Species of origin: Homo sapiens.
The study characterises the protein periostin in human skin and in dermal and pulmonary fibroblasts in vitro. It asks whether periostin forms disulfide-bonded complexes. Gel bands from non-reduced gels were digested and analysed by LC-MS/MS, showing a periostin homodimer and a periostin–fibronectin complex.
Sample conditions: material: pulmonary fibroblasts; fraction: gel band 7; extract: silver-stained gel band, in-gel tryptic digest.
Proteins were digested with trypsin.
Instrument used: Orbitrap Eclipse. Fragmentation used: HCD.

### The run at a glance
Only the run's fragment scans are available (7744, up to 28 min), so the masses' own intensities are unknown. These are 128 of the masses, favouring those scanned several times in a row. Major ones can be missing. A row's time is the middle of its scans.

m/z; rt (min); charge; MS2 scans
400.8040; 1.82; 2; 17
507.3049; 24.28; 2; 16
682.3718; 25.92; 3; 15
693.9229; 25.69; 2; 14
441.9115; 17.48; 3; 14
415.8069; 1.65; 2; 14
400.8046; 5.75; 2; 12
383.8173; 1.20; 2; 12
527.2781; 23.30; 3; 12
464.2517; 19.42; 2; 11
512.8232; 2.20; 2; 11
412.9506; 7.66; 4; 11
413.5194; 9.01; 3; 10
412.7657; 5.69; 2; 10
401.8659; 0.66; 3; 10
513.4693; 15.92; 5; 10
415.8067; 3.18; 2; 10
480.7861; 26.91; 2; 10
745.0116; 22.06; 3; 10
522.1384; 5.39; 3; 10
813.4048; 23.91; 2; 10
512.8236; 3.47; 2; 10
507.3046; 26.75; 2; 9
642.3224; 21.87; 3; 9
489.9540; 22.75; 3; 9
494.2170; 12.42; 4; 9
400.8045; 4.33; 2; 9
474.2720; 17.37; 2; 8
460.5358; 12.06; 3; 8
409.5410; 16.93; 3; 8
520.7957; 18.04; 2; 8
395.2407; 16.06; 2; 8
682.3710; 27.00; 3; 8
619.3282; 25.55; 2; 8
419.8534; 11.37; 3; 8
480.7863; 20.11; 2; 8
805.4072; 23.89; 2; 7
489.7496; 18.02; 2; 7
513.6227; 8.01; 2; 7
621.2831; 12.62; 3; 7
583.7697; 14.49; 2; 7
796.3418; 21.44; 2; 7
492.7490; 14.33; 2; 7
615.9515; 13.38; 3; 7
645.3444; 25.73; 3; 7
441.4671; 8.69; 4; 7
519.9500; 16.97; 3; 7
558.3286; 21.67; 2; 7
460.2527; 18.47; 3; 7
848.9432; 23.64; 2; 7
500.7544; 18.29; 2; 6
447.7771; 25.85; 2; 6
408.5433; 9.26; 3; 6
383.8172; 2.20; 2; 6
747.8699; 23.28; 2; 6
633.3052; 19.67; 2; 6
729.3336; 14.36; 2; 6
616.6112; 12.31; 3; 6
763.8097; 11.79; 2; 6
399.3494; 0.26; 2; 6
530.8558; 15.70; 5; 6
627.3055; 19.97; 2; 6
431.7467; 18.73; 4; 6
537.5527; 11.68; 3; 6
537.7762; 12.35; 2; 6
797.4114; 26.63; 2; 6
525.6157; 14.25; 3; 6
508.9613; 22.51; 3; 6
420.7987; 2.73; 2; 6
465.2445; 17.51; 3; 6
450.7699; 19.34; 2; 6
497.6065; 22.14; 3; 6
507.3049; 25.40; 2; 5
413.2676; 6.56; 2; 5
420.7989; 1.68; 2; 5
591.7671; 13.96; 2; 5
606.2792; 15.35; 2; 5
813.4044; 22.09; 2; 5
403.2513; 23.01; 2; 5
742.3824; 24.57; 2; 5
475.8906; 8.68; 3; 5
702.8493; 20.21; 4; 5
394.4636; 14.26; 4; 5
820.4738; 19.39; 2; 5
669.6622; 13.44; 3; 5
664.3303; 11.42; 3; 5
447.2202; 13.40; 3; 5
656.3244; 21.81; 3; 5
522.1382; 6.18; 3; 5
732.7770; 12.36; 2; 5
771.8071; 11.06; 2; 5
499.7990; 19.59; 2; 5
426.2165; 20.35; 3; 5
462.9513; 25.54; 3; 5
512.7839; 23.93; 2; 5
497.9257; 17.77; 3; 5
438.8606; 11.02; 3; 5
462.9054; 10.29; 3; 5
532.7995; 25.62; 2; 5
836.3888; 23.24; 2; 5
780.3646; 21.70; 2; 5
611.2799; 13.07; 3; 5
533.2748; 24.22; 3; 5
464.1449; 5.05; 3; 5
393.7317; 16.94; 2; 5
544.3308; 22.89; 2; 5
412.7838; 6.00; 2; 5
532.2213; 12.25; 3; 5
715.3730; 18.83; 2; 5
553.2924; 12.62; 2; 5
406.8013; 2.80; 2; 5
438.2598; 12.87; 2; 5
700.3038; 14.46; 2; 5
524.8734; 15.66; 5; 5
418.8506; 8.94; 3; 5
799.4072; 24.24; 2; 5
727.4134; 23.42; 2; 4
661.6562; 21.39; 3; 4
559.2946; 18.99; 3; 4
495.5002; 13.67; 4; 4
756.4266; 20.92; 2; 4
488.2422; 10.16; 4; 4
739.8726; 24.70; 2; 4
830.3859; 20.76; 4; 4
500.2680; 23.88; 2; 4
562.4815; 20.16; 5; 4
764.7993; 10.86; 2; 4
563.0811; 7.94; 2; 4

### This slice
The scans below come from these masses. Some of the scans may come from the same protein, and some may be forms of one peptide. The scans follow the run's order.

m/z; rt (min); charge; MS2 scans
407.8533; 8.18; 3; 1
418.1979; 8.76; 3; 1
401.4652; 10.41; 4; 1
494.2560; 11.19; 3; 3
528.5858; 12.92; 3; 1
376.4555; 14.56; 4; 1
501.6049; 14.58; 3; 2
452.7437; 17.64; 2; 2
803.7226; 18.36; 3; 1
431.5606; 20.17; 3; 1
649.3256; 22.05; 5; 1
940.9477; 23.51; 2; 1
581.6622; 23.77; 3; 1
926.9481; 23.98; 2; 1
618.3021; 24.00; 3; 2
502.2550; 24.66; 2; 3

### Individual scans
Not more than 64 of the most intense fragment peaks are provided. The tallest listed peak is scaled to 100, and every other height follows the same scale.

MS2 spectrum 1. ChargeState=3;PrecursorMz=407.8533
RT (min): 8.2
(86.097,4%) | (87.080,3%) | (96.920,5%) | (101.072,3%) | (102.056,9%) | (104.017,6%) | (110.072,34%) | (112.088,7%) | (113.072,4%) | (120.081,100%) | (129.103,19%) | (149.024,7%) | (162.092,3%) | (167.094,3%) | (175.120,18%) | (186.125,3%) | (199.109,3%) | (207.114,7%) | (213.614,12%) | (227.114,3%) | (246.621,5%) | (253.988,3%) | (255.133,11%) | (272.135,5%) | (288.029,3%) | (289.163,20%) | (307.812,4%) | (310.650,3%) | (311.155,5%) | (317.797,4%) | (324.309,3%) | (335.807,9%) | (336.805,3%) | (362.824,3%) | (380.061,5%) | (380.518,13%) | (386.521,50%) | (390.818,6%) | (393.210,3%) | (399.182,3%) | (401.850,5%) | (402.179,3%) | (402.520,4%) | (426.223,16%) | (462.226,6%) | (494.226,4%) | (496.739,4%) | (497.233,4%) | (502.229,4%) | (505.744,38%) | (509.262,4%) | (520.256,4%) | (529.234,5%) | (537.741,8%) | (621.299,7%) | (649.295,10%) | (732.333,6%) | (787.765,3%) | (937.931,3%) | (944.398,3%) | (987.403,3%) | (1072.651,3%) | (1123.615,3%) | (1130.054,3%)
What it could be:
1. FSREEM(ox)HNR (prob. 0.99)
Protein: Raftlin (RFTN1, Q14699)
Peak labels:
- imm(F), 120.081
- parent-CH4SO³⁺, 386.521
- y(8)-CH4SO²⁺, 505.744
- imm(H), 110.072
- y(2), 289.163
- y(1), 175.120
- y(3), 426.223
- y(3)²⁺, 213.614
- b(5), 649.295
- imm(E), 102.056
- y(8)²⁺, 537.741
- a(2), 207.114
- imm(R-NH3), 112.088
- a(5), 621.299
- y(7)-CH4SO²⁺, 462.226
- b(6)-CH4SO, 732.333
- y(2)-NH3, 272.135
- y(8)-NH3²⁺, 529.234
- parent-H2O³⁺, 401.850
- b(4), 520.256
- int(SREE), 502.229
- y(4)-CH4SO, 509.262
- y(7)²⁺, 494.226
- parent-NH3³⁺, 402.179

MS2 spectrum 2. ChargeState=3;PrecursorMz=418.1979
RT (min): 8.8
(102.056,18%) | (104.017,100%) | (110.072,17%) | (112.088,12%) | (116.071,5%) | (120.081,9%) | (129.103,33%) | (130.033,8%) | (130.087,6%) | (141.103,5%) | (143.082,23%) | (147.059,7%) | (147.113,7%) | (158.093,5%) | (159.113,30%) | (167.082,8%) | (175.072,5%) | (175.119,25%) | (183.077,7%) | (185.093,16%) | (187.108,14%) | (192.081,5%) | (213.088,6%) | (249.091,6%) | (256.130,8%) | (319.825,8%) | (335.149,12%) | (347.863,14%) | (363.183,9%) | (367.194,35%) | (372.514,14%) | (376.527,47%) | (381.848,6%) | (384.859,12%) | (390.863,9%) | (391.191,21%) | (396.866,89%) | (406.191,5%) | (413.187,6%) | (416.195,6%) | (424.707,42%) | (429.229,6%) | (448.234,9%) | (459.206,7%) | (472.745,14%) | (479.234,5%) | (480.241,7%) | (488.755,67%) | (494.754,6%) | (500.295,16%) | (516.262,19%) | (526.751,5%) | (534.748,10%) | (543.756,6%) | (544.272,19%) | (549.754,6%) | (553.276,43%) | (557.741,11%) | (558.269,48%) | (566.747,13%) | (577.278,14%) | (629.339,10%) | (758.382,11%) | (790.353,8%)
What it could be:
1. M(ox)EKDREIC(cam)R (prob. 0.99)
Protein: Protein POF1B (POF1B, Q8WVV4)
Peak labels:
- parent-CH4SO³⁺, 396.866
- y(7)²⁺, 488.755
- y(8)²⁺, 553.276
- y(6)²⁺, 424.707
- y(5)²⁺, 367.194
- y(1), 175.119
- y(8)-H2O²⁺, 544.272
- imm(E), 102.056
- y(4), 577.278
- y(2), 335.149
- imm(R-NH3), 112.088
- y(3), 448.234
- y(7)-NH3²⁺, 480.241
- b(2)-CH4SO, 213.088
- a(2), 249.091
- y(6)-NH3²⁺, 416.195
- y(1)-NH3, 158.093

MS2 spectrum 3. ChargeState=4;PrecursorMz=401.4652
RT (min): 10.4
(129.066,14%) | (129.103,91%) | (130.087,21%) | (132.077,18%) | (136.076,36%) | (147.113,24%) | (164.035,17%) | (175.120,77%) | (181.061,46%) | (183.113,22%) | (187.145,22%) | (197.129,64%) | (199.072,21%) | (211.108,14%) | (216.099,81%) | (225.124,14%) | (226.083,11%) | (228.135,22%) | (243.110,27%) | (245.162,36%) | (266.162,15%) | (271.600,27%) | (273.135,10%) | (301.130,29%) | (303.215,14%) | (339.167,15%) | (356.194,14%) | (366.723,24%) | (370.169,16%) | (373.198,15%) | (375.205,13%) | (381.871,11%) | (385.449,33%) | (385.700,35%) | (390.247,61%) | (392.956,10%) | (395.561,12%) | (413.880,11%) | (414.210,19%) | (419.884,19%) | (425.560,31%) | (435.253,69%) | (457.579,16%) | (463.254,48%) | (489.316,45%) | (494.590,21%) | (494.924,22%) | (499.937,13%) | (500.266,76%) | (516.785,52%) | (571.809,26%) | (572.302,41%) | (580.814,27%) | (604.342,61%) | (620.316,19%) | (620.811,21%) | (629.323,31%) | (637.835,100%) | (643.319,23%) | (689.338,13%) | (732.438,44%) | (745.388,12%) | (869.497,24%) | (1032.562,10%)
What it could be:
1. SQLNQYHKDVSKR (prob. 0.99)
Protein: Protein POF1B (POF1B, Q8WVV4)
Peak labels:
- y(10)²⁺, 637.835
- b(2), 216.099
- y(1), 175.120
- y(7)²⁺, 435.253
- y(5), 604.342
- y(3), 390.247
- y(8)²⁺, 516.785
- y(11)³⁺, 463.254
- y(4), 489.316
- y(6), 732.438
- y(9)-NH3²⁺, 572.302
- imm(Y), 136.076
- y(4)²⁺, 245.162
- y(10)-NH3²⁺, 629.323
- y(10)³⁺, 425.560
- int(YH), 301.130
- int(NQ), 243.110
- y(9)²⁺, 580.814
- y(9)-H2O²⁺, 571.809
- y(7), 869.497
- y(6)²⁺, 366.723
- int(LN), 228.135
- b(2)-NH3, 199.072
- int(HK), 266.162
- y(2), 303.215
- int(QLN), 356.194
- int(YH-CO), 273.135
- y(8), 1032.562

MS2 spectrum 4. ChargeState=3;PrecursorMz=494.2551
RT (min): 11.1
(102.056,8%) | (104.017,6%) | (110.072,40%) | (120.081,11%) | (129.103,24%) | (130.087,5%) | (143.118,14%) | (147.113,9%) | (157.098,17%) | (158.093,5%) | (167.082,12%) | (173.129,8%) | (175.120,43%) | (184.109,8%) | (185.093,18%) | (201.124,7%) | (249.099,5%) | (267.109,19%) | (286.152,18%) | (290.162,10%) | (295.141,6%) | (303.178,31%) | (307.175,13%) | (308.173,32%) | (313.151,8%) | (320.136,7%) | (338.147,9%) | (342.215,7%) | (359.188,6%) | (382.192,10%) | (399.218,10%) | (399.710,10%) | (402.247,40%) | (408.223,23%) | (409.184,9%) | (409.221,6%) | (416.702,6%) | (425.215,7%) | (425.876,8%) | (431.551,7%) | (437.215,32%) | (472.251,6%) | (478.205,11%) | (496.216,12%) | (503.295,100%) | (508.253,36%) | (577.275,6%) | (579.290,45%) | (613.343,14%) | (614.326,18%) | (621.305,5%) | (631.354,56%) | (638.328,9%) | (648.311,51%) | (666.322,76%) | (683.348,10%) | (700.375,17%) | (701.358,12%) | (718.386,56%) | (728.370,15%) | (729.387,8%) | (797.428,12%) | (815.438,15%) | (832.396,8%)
What it could be:
1. AVHEAASPSQTVQR (prob. 0.99)
Protein: Immunoglobulin epsilon heavy chain (P0DOX4) (or a close relative)
Peak labels:
- y(4), 503.295
- b(7), 666.322
- y(5), 631.354
- y(6), 718.386
- b(7)-H2O, 648.311
- b(6), 579.290
- y(1), 175.120
- y(3), 402.247
- imm(H), 110.072
- b(5), 508.253
- b(3), 308.173
- b(4), 437.215
- y(2), 303.178
- y(7)²⁺, 408.223
- int(HE), 267.109
- int(SP), 185.093
- y(5)-NH3, 614.326
- y(2)-NH3, 286.152
- int(SP-CO), 157.098
- y(6)-H2O, 700.375
- y(7), 815.438
- y(5)-H2O, 613.343
- a(2), 143.118
- y(5)-H2O²⁺, 307.175
- y(6)-NH3, 701.358
- y(7)-H2O, 797.428
- int(SP-H2O), 167.082
- y(7)-H2O²⁺, 399.218
- b(3)-H2O, 290.162
- y(7)-NH3²⁺, 399.710
- b(8)²⁺, 382.192
- a(7), 638.328
- int(HEAA), 409.184
- int(HEA), 338.147
- int(TV-CO), 173.129
- imm(E), 102.056
- b(9)-H2O, 832.396
- int(PSQ), 313.151
- int(TV), 201.124
- int(HEA-H2O), 320.136
- a(4), 409.221
- int(PSQ-H2O), 295.141
- b(9)-H2O²⁺, 416.702
- y(1)-NH3, 158.093
- int(HE-H2O), 249.099

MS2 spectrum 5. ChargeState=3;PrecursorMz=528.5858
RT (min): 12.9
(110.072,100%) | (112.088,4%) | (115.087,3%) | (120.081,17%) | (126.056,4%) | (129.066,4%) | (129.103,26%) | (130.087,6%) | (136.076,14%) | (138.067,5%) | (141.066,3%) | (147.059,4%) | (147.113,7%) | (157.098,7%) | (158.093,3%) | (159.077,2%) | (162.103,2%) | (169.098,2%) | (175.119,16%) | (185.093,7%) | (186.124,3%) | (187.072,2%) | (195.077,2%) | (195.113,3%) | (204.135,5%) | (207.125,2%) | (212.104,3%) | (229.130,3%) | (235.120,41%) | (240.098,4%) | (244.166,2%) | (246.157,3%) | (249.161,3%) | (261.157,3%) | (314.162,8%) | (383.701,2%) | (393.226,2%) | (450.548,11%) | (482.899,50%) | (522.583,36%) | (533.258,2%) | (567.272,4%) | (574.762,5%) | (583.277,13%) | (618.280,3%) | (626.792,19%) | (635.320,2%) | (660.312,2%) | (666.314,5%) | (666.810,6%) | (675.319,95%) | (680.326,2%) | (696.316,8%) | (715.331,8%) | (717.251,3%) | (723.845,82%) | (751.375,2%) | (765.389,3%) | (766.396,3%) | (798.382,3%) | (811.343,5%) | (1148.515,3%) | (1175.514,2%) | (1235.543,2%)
What it could be:
1. HPPSPTRDEC(pam)FAR (prob. 0.90)
Protein: Extracellular matrix protein 1 (ECM1, Q16610)
Peak labels:
- imm(H), 110.072
- y(11)²⁺, 675.319
- y(12)²⁺, 723.845
- y(12)³⁺, 482.899
- b(2), 235.120
- parent-H2O³⁺, 522.583
- y(10)²⁺, 626.792
- imm(F), 120.081
- y(1), 175.119
- y(9)²⁺, 583.277
- y(11)³⁺, 450.548
- y(12)-NH3²⁺, 715.331
- y(5), 696.316
- b(3)-H2O, 314.162
- int(PS-CO), 157.098
- int(PS), 185.093
- y(11)-NH3²⁺, 666.810
- y(11)-H2O²⁺, 666.314
- y(9)-NH3²⁺, 574.762
- y(6), 811.343
- y(4), 567.272
- imm(R-NH3), 112.088
- y(1)-NH3, 158.093
- y(10)-NH3²⁺, 618.280
- y(2)-NH3, 229.130
- int(PP), 195.113
- y(9)-NH3, 1148.515
- y(2), 246.157
- a(2), 207.125
- y(3), 393.226
- y(10)-NH3, 1235.543

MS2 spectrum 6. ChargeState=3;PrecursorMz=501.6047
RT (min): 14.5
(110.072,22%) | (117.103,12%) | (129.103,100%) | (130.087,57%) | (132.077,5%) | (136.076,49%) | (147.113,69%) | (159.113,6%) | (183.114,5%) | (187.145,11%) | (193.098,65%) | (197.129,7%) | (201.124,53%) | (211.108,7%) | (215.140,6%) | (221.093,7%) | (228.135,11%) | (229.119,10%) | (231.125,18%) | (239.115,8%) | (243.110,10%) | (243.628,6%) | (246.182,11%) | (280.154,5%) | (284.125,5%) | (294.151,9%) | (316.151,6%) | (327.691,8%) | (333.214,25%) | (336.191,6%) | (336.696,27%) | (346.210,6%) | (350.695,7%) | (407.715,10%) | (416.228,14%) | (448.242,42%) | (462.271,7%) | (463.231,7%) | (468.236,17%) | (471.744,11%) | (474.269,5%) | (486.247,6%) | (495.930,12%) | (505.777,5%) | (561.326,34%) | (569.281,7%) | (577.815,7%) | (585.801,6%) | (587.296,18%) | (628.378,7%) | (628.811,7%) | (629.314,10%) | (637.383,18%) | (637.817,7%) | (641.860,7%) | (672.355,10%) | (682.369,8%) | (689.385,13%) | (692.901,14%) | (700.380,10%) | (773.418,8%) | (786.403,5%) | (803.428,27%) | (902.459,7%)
What it could be:
1. GYKHTLNQIDSVK (prob. 0.99)
Protein: Alpha-2-HS-glycoprotein (AHSG, P12763, Bos taurus), a common contaminant
Peak labels:
- y(1)-H2O, 129.103
- y(1), 147.113
- a(2), 193.098
- y(1)-NH3, 130.087
- int(ID-CO), 201.124
- imm(Y), 136.076
- y(4), 448.242
- y(5), 561.326
- y(7), 803.428
- y(3), 333.214
- imm(H), 110.072
- b(5), 587.296
- b(4)-H2O, 468.236
- y(6), 689.385
- parent-NH3³⁺, 495.930
- y(2), 246.182
- b(8)²⁺, 471.744
- int(LN), 228.135
- int(TL-CO), 187.145
- y(6)-NH3, 672.355
- b(11)²⁺, 629.314
- b(6), 700.380
- int(NQ), 243.110
- b(7)²⁺, 407.715
- int(ID), 229.119
- b(5)²⁺, 294.151
- b(6)-H2O, 682.369
- int(HT), 239.115
- int(TL-H2O), 197.129
- b(5)-H2O, 569.281
- y(11)²⁺, 641.860
- b(2), 221.093
- y(10)²⁺, 577.815
- b(6)²⁺, 350.695
- b(8)-NH3²⁺, 463.231
- b(10)²⁺, 585.801
- int(IDS), 316.151
- y(6)-H2O²⁺, 336.191
- b(4), 486.247
- b(4)²⁺, 243.628
- int(TL), 215.140
- y(7)-NH3, 786.403

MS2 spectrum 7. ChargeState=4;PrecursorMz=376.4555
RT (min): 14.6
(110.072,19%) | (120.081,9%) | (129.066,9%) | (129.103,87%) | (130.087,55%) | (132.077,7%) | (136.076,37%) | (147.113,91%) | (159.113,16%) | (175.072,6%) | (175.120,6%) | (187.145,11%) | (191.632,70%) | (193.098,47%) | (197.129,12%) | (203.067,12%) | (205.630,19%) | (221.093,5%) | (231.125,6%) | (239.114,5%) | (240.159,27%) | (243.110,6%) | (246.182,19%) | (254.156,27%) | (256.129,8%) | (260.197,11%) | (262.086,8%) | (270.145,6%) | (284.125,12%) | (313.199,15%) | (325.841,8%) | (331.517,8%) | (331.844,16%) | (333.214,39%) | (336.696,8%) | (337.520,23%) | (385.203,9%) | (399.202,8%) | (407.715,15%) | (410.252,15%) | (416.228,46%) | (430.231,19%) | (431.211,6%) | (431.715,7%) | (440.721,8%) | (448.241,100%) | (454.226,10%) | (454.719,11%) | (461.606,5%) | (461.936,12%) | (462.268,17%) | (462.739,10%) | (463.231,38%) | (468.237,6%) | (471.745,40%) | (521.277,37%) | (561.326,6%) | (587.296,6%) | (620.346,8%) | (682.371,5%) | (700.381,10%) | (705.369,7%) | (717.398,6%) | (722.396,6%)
The same neutral mass as scan 6, at another charge and at about the same time. Recurring here: scan 6's b(6), b(7)²⁺, b(8)²⁺, y(1), y(2), y(3), y(4) and y(5).
What it could be:
1. GYKHTLNQIDSVK (prob. 0.99)
Protein: Alpha-2-HS-glycoprotein (AHSG, P12763, Bos taurus), a common contaminant
Peak labels:
- y(4), 448.241
- y(1), 147.113
- y(1)-H2O, 129.103
- y(1)-NH3, 130.087
- a(2), 193.098
- b(8)²⁺, 471.745
- y(3), 333.214
- b(8)-NH3²⁺, 463.231
- imm(Y), 136.076
- imm(H), 110.072
- y(2), 246.182
- y(4)-H2O, 430.231
- b(7)²⁺, 407.715
- int(DS), 203.067
- b(8)-H2O²⁺, 462.739
- b(6), 700.381
- b(7)-NH3²⁺, 399.202
- y(5), 561.326
- int(NQ), 243.110
- y(4)-NH3, 431.211
- int(DS-CO), 175.072
- b(4)-H2O, 468.237
- b(5), 587.296
- b(2), 221.093
- b(6)-H2O, 682.371
- int(HT), 239.114

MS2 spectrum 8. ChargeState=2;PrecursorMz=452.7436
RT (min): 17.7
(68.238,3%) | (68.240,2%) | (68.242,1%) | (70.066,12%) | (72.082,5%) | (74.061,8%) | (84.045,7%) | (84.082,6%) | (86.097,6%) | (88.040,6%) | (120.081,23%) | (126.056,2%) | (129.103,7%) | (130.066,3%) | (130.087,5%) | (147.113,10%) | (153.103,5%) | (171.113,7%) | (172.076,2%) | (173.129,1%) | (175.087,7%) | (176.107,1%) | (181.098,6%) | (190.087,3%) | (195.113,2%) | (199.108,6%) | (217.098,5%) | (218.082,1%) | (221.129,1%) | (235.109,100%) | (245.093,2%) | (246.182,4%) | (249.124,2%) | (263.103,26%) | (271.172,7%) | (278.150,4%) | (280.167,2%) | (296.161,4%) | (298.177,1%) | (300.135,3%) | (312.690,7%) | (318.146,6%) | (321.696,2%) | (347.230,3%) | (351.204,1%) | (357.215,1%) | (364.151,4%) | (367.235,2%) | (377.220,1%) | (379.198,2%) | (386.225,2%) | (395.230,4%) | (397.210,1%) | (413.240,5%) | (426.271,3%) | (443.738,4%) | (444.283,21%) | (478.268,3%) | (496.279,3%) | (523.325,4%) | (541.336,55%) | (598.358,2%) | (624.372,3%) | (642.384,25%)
What it could be:
1. DFTPPTVK (prob. 0.99)
Protein: Immunoglobulin epsilon heavy chain (P0DOX4) (or a close relative)
Peak labels:
- a(2), 235.109
- y(5), 541.336
- b(2), 263.103
- y(6), 642.384
- imm(F), 120.081
- y(4), 444.283
- imm(P), 70.066
- y(1), 147.113
- imm(T), 74.061
- y(5)²⁺, 271.172
- y(6)-H2O²⁺, 312.690
- y(1)-H2O, 129.103
- int(TP-CO), 171.113
- a(1), 88.040
- int(TP-H2O), 181.098
- int(TP), 199.108
- imm(K-NH3), 84.082
- imm(V), 72.082
- y(1)-NH3, 130.087
- b(3), 364.151
- y(5)-H2O, 523.325
- y(7)²⁺, 395.230
- int(TPP), 296.161
- parent-H2O²⁺, 443.738
- int(TPP-H2O), 278.150
- y(2), 246.182
- y(6)-H2O, 624.372
- y(4)-H2O, 426.271
- y(3), 347.230
- y(7)-H2O²⁺, 386.225
- y(6)²⁺, 321.696
- int(PTV-H2O), 280.167
- int(FT), 249.124
- b(2)-H2O, 245.093
- int(PP), 195.113
- int(TPPT), 397.210
- int(FT-CO), 221.129
- int(PTV), 298.177

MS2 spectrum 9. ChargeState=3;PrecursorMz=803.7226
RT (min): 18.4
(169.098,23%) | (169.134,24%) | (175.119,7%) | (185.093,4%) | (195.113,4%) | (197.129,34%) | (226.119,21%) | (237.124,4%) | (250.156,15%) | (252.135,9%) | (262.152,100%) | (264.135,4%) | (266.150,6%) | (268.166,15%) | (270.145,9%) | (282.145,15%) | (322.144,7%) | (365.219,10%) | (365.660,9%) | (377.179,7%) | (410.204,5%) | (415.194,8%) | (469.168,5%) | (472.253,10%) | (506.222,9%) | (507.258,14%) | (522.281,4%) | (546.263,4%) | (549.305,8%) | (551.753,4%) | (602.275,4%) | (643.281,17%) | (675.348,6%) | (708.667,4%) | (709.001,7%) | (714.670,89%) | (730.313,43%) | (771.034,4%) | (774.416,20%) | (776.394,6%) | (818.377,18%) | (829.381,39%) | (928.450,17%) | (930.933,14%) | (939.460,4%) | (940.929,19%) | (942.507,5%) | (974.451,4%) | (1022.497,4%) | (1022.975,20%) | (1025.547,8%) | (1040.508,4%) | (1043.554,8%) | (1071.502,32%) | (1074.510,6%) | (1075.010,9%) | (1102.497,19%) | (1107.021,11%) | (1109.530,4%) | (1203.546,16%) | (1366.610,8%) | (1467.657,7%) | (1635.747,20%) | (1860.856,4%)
What it could be:
1. VPAPPSPQPATYTC(pam)VVSHEDSR (prob. 0.90)
Protein: Immunoglobulin delta heavy chain (P0DOX3) (or a close relative)
Peak labels:
- y(2), 262.152
- y(19)³⁺, 714.670
- y(6), 730.313
- y(7), 829.381
- b(2), 197.129
- y(19)²⁺, 1071.502
- a(2), 169.134
- int(PA), 169.098
- int(PQ), 226.119
- y(18)²⁺, 1022.975
- y(14), 1635.747
- b(8), 774.416
- y(9), 1102.497
- y(14)²⁺, 818.377
- y(8), 928.450
- y(5), 643.281
- y(10), 1203.546
- int(PPS), 282.145
- b(3), 268.166
- b(3)-H2O, 250.156
- int(PPSPQ), 507.258
- y(16)²⁺, 930.933
- y(20)²⁺, 1107.021
- b(4), 365.219
- b(20)²⁺ M+1, 1075.010
- y(4), 506.222
- int(PAT-H2O), 252.135
- int(PAT), 270.145
- y(6)²⁺, 365.660
- y(11), 1366.610
- y(7)²⁺, 415.194
- b(6), 549.305
- b(11)-H2O, 1025.547
- b(11), 1043.554
- y(12), 1467.657
- y(3), 377.179
- y(5)²⁺, 322.144
- y(1), 175.119
- b(20)²⁺, 1074.510
- int(PAP), 266.150
- int(PSPQ), 410.204
- b(10), 942.507
- int(SHED), 469.168
- int(PP), 195.113
- y(9)²⁺, 551.753
- y(17)²⁺, 974.451
- y(16), 1860.856
- int(PS), 185.093
- y(10)²⁺, 602.275
- int(PPS-H2O), 264.135

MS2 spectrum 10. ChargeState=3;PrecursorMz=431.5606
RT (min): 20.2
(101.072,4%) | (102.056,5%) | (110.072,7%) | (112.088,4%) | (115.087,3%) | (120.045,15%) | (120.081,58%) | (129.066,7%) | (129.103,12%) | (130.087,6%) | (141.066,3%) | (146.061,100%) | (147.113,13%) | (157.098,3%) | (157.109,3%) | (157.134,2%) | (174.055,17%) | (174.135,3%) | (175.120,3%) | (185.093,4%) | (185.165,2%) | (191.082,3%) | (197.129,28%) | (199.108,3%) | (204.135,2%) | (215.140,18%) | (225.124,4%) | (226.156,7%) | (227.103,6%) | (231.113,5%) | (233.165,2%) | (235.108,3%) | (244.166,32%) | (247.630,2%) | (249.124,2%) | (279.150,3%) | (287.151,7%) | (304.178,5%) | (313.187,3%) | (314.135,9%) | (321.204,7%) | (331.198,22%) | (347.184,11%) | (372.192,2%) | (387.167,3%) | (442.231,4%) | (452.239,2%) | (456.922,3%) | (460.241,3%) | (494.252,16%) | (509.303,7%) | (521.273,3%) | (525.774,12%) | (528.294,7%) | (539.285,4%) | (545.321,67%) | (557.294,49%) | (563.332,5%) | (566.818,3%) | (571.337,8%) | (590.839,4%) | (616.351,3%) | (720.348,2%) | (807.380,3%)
What it could be:
1. EIFRW(kyn)PESPK (prob. 0.90)
Protein: Immunoglobulin delta heavy chain (P0DOX3) (or a close relative)
Peak labels:
- imm(F), 120.081
- y(5), 557.294
- y(2), 244.166
- y(3), 331.198
- a(2), 215.140
- int(FRW(kyn)), 494.252
- y(1), 147.113
- y(1)-H2O, 129.103
- y(8)²⁺, 525.774
- int(PES), 314.135
- b(4)-H2O, 528.294
- y(2)-H2O, 226.156
- y(1)-NH3, 130.087
- a(1), 102.056
- y(4)-H2O, 442.231
- imm(R-NH3), 112.088
- y(5)-H2O, 539.285
- b(2)-H2O, 225.124
- y(3)-H2O²⁺, 157.098
- y(3)-H2O, 313.187
- y(4), 460.241
- y(5)²⁺, 279.150
- y(7)²⁺, 452.239
- b(3)-H2O, 372.192

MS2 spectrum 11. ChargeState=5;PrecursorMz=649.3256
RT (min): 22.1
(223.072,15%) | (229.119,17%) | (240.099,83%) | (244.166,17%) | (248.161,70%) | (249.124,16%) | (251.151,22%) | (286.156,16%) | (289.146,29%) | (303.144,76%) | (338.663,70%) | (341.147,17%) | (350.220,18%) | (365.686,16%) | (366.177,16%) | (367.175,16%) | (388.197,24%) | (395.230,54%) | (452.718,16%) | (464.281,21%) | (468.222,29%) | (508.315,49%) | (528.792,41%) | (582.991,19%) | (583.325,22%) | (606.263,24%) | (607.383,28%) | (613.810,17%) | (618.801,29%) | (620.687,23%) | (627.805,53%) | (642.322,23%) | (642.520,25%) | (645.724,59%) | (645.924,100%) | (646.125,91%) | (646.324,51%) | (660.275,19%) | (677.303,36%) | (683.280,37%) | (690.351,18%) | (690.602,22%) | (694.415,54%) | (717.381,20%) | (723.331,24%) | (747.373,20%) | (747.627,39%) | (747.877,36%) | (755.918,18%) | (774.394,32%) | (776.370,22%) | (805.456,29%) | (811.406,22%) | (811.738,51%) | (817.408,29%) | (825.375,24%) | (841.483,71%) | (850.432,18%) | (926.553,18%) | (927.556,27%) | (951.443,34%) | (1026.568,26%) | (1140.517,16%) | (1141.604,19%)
What it could be: no confident match

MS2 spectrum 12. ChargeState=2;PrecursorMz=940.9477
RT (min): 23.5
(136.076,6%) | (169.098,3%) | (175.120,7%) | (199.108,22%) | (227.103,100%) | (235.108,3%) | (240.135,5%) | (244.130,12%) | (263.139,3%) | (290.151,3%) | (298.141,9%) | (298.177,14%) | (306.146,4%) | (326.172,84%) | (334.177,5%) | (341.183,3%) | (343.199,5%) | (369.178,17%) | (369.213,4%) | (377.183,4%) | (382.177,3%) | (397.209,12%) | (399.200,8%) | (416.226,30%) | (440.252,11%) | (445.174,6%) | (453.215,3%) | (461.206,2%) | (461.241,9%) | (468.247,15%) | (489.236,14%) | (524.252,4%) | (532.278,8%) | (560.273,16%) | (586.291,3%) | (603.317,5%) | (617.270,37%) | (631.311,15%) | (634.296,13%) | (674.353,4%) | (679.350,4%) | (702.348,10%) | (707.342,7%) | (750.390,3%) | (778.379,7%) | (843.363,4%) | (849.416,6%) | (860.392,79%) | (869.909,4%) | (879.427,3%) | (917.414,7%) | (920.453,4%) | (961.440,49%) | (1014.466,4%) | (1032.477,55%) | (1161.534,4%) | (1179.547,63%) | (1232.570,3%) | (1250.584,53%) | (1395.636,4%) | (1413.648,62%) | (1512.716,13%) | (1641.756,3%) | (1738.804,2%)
What it could be:
1. AAPEVYAFATPEW(diox)PGSR (prob. 0.90)
Protein: Immunoglobulin epsilon heavy chain (P0DOX4) (or a close relative)
Peak labels:
- int(PE), 227.103
- int(PEV), 326.172
- y(7), 860.392
- y(10), 1179.547
- y(12), 1413.648
- y(9), 1032.477
- y(11), 1250.584
- y(8), 961.440
- y(5)-NH3, 617.270
- y(4), 416.226
- int(TP), 199.108
- b(4), 369.178
- int(PEVYA), 560.273
- b(5), 468.247
- b(6), 631.311
- int(PEVY), 489.236
- y(5), 634.296
- y(13), 1512.716
- int(APEV), 397.209
- a(5), 440.252
- b(7), 702.348
- int(APE), 298.141
- y(4)-NH3, 399.200
- y(1), 175.120
- int(PEVYAF), 707.342
- b(8), 849.416
- imm(Y), 136.076
- int(PEW(diox)), 445.174
- b(3), 240.135
- a(6), 603.317
- int(VYA), 334.177
- y(15)²⁺, 869.909
- y(7)-NH3, 843.363
- y(9)-H2O, 1014.466
- y(12)-H2O, 1395.636
- b(9), 920.453
- y(10)-H2O, 1161.534
- a(7), 674.353
- int(YA), 235.108
- int(YAF), 382.177
- y(14), 1641.756
- int(VY), 263.139
- int(AP), 169.098
- int(YAFA), 453.215
- a(4), 341.183
- y(11)-H2O, 1232.570
- int(AFA), 290.151
- y(15), 1738.804

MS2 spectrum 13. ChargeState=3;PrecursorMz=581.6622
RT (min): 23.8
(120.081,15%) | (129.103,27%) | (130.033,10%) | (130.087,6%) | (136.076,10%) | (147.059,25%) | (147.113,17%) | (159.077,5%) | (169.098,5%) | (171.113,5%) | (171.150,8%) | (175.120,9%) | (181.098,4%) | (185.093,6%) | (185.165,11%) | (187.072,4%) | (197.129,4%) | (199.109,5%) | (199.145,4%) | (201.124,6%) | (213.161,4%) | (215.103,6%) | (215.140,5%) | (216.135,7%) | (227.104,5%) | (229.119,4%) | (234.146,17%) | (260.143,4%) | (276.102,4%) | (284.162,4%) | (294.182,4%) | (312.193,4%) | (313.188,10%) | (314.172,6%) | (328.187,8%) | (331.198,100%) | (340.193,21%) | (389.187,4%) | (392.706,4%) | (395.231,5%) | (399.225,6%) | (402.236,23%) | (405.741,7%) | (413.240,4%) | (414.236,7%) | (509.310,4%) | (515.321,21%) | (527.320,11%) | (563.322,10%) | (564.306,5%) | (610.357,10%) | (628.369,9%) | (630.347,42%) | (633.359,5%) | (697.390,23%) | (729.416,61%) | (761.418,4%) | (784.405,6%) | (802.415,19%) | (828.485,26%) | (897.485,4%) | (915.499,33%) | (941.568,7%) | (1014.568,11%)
What it could be:
1. KSPTITC(pam)LVVDLAPSK (prob. 0.90)
Protein: Immunoglobulin epsilon heavy chain (P0DOX4) (or a close relative)
Peak labels:
- y(3), 331.198
- y(7), 729.416
- y(6), 630.347
- b(8), 915.499
- y(1)-H2O, 129.103
- y(8), 828.485
- y(4), 402.236
- y(5), 515.321
- b(7), 802.415
- y(1), 147.113
- y(2), 234.146
- b(9), 1014.568
- int(LV-CO), 185.165
- b(5), 527.320
- b(3), 313.188
- b(6)-H2O, 610.357
- b(6), 628.369
- int(VV-CO), 171.150
- int(VDL), 328.187
- y(8)-H2O²⁺, 405.741
- b(2), 216.135
- y(9), 941.568
- b(4), 414.236
- y(1)-NH3, 130.087
- int(SPTI), 399.225
- y(3)-NH3, 314.172
- b(7)-H2O, 784.405
- int(DL-CO), 201.124
- int(SP), 185.093
- int(VD), 215.103
- int(TI), 215.140
- int(AP), 169.098
- b(2)-NH3, 199.109
- int(PTIT), 413.240
- int(DL), 229.119
- b(8)-H2O, 897.485
- int(VV), 199.145
- int(PTI), 312.193
- int(TC(pam)), 276.102
- b(7)-H2O²⁺, 392.706
- b(5)-H2O, 509.310
- int(LV), 213.161
- int(TI-H2O), 197.129
- int(ITC(pam)), 389.187
- int(PTI-H2O), 294.182

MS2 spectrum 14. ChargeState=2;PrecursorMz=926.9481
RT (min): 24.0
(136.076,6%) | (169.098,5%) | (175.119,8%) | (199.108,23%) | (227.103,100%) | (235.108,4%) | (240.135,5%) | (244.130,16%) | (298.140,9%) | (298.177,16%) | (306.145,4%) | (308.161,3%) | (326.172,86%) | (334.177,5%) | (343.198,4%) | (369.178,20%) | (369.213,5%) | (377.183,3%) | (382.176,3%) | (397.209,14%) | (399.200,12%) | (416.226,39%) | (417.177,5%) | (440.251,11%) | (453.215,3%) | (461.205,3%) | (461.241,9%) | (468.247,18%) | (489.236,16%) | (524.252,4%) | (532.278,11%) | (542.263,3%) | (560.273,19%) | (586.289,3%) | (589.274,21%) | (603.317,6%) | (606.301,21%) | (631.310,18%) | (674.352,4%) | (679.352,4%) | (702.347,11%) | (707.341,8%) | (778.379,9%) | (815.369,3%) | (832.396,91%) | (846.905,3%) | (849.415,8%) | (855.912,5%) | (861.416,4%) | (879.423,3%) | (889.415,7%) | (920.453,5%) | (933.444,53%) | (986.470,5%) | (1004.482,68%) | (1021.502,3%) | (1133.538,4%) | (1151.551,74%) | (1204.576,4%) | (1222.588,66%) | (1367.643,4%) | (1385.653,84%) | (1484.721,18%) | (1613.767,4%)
Relative to scan 12, this peptide measures about 28.00 Da lighter. The peaks in common include scan 12's b(4), b(5), b(6), b(7), b(8), b(9), y(1) and y(4). Shifted by that mass: scan 12's y(5) to 606.301, y(7) to 832.396, y(8) to 933.444, y(9) to 1004.482, y(10) to 1151.551.
What it could be:
1. AAPEVYAFATPEW(kyn)PGSR (prob. 0.90)
Protein: Immunoglobulin epsilon heavy chain (P0DOX4) (or a close relative)
Peak labels:
- int(PE), 227.103
- y(7), 832.396
- int(PEV), 326.172
- y(12), 1385.653
- y(10), 1151.551
- y(9), 1004.482
- y(11), 1222.588
- y(8), 933.444
- y(4), 416.226
- int(TP), 199.108
- y(5)-NH3, 589.274
- y(5), 606.301
- b(4), 369.178
- int(PEVYA), 560.273
- y(13), 1484.721
- b(5), 468.247
- b(6), 631.310
- int(PEVY), 489.236
- int(APEV), 397.209
- y(4)-NH3, 399.200
- b(7), 702.347
- a(5), 440.251
- int(APE), 298.140
- int(PEVYAF), 707.341
- y(1), 175.119
- b(8), 849.415
- a(6), 603.317
- imm(Y), 136.076
- y(9)-H2O, 986.470
- int(VYA), 334.177
- y(15)²⁺, 855.912
- int(PEW(kyn)), 417.177
- b(9), 920.453
- b(3), 240.135
- int(AP), 169.098
- y(10)-H2O, 1133.538
- a(7), 674.352
- y(11)-H2O, 1204.576
- y(14), 1613.767
- y(12)-H2O, 1367.643
- int(YA), 235.108
- b(10), 1021.502
- int(YAFA), 453.215
- y(15)-H2O²⁺, 846.905
- y(7)-NH3, 815.369
- int(PEV-H2O), 308.161
- int(YAF), 382.176

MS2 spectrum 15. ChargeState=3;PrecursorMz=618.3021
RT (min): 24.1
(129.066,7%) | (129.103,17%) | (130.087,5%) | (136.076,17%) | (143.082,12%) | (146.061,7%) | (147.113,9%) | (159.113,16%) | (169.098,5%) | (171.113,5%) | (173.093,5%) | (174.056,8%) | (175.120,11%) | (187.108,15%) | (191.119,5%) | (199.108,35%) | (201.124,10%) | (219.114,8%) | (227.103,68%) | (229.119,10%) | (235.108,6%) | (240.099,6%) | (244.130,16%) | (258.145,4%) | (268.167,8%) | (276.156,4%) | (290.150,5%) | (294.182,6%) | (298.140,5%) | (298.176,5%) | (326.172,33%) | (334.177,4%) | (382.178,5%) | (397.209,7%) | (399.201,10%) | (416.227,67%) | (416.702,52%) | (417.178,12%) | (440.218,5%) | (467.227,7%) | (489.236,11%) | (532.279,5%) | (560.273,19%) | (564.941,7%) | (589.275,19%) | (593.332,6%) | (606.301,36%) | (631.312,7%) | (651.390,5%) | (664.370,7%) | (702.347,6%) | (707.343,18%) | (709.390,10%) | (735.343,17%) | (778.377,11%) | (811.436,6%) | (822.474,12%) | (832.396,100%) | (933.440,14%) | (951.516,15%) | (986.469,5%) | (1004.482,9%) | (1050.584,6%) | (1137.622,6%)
The same neutral mass as scan 14, at another charge and at about the same time. Shared peaks include scan 14's b(6), b(7), y(1), y(4), y(5), y(7), y(8) and y(9).
What it could be:
1. AAPEVYAFATPEW(kyn)PGSR (prob. 0.90)
Protein: Immunoglobulin epsilon heavy chain (P0DOX4) (or a close relative)
Peak labels:
- y(7), 832.396
- int(PE), 227.103
- y(4), 416.227
- y(7)²⁺, 416.702
- y(5), 606.301
- int(TP), 199.108
- int(PEV), 326.172
- int(PEVYA), 560.273
- y(5)-NH3, 589.275
- int(PEVYAF), 707.343
- y(6), 735.343
- imm(Y), 136.076
- y(8), 933.440
- b(2), 143.082
- int(PEW(kyn)), 417.178
- int(PEVY), 489.236
- y(1), 175.120
- y(4)-NH3, 399.201
- int(EV-CO), 201.124
- int(EV), 229.119
- y(9), 1004.482
- int(AF), 219.114
- b(6), 631.312
- int(APEV), 397.209
- y(8)²⁺, 467.227
- b(7), 702.347
- int(YA), 235.108
- int(APE), 298.140
- int(AT), 173.093
- int(AFA), 290.150
- int(AF-CO), 191.119
- int(YAF), 382.178
- int(AP), 169.098
- int(TP-CO), 171.113
- y(9)-H2O, 986.469
- int(VYA), 334.177

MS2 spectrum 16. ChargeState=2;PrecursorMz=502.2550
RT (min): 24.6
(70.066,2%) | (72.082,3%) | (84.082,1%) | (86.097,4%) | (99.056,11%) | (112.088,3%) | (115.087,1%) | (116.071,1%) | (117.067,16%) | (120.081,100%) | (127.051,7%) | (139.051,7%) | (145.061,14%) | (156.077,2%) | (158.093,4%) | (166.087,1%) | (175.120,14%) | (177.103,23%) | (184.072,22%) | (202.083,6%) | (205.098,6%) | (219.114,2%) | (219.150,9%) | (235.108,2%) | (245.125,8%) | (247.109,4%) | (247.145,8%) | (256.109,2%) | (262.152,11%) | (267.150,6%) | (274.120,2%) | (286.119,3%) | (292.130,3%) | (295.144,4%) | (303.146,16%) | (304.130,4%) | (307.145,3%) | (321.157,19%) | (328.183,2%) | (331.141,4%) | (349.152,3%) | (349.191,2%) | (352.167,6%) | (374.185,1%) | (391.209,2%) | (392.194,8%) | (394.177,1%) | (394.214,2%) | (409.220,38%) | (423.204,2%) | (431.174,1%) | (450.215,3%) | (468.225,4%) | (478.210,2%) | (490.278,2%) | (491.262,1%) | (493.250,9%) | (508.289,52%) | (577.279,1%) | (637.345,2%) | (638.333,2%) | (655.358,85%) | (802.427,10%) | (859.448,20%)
What it could be:
1. GSGFFVFSR (prob. 0.99)
Protein: Immunoglobulin epsilon heavy chain (P0DOX4) (or a close relative)
Peak labels:
- imm(F), 120.081
- y(5), 655.358
- y(4), 508.289
- y(3), 409.220
- int(GF-CO), 177.103
- b(3)-H2O, 184.072
- y(7), 859.448
- a(4), 321.157
- a(2), 117.067
- b(2), 145.061
- y(1), 175.120
- y(2), 262.152
- y(6), 802.427
- int(FV-CO), 219.150
- parent-H2O²⁺, 493.250
- y(3)-NH3, 392.194
- int(FV), 247.145
- y(2)-NH3, 245.125
- b(2)-H2O, 127.051
- b(3), 202.083
- int(GFF), 352.167
- int(GF), 205.098
- int(FF-CO), 267.150
- b(4)-H2O, 331.141
- int(FF), 295.144
- y(1)-NH3, 158.093
- b(4), 349.152
- int(SGF), 292.130
- imm(V), 72.082
- imm(R-NH3), 112.088
- int(SGF-H2O), 274.120
- y(5)²⁺, 328.183
- y(3)-H2O, 391.209
- b(5)-H2O, 478.210
- y(5)-H2O, 637.345
- int(FS), 235.108
- y(5)-NH3, 638.333
- int(FFV), 394.214
- y(4)-H2O, 490.278
- y(4)-NH3, 491.262
- b(6)-H2O, 577.279

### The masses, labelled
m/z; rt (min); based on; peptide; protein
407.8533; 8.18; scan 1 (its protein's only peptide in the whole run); FSREEM(ox)HNR; RFTN1 (rests on one peptide)
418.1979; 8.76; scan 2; M(ox)EKDREIC(cam)R; POF1B
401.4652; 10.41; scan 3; SQLNQYHKDVSKR; POF1B
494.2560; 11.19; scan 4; AVHEAASPSQTVQR; Immunoglobulin epsilon heavy chain (P0DOX4) (or a close relative)
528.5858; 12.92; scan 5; HPPSPTRDEC(pam)FAR; ECM1
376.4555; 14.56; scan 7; GYKHTLNQIDSVK; AHSG of Bos taurus, a contaminant
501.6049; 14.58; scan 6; GYKHTLNQIDSVK; AHSG of Bos taurus, a contaminant
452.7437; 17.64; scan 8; DFTPPTVK; Immunoglobulin epsilon heavy chain (P0DOX4) (or a close relative)
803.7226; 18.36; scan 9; VPAPPSPQPATYTC(pam)VVSHEDSR; Immunoglobulin delta heavy chain (P0DOX3) (or a close relative)
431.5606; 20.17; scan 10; EIFRW(kyn)PESPK; Immunoglobulin delta heavy chain (P0DOX3) (or a close relative)
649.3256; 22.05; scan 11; not assigned; -
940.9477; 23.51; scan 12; AAPEVYAFATPEW(diox)PGSR; Immunoglobulin epsilon heavy chain (P0DOX4) (or a close relative)
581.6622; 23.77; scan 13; KSPTITC(pam)LVVDLAPSK; Immunoglobulin epsilon heavy chain (P0DOX4) (or a close relative)
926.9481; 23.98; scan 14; AAPEVYAFATPEW(kyn)PGSR; Immunoglobulin epsilon heavy chain (P0DOX4) (or a close relative)
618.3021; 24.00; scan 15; AAPEVYAFATPEW(kyn)PGSR; Immunoglobulin epsilon heavy chain (P0DOX4) (or a close relative)
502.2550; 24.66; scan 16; GSGFFVFSR; Immunoglobulin epsilon heavy chain (P0DOX4) (or a close relative)

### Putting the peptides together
- Scans 2 and 3: 2 peptides of Protein POF1B (POF1B, Q8WVV4). These scans cover residues 469-477 and 480-492 of its 589 residues.
- Scans 4, 8, 12, 13, 14, 15 and 16: 5 peptides of Immunoglobulin epsilon heavy chain (P0DOX4). These scans cover residues 228-235, 352-367, 441-457, 500-508 and 526-539 of its 547 residues. Each could also come from a close relative.
- Scans 9 and 10: 2 peptides of Immunoglobulin delta heavy chain (P0DOX3). These scans cover residues 225-234 and 471-492 of its 512 residues. Each could also come from a close relative.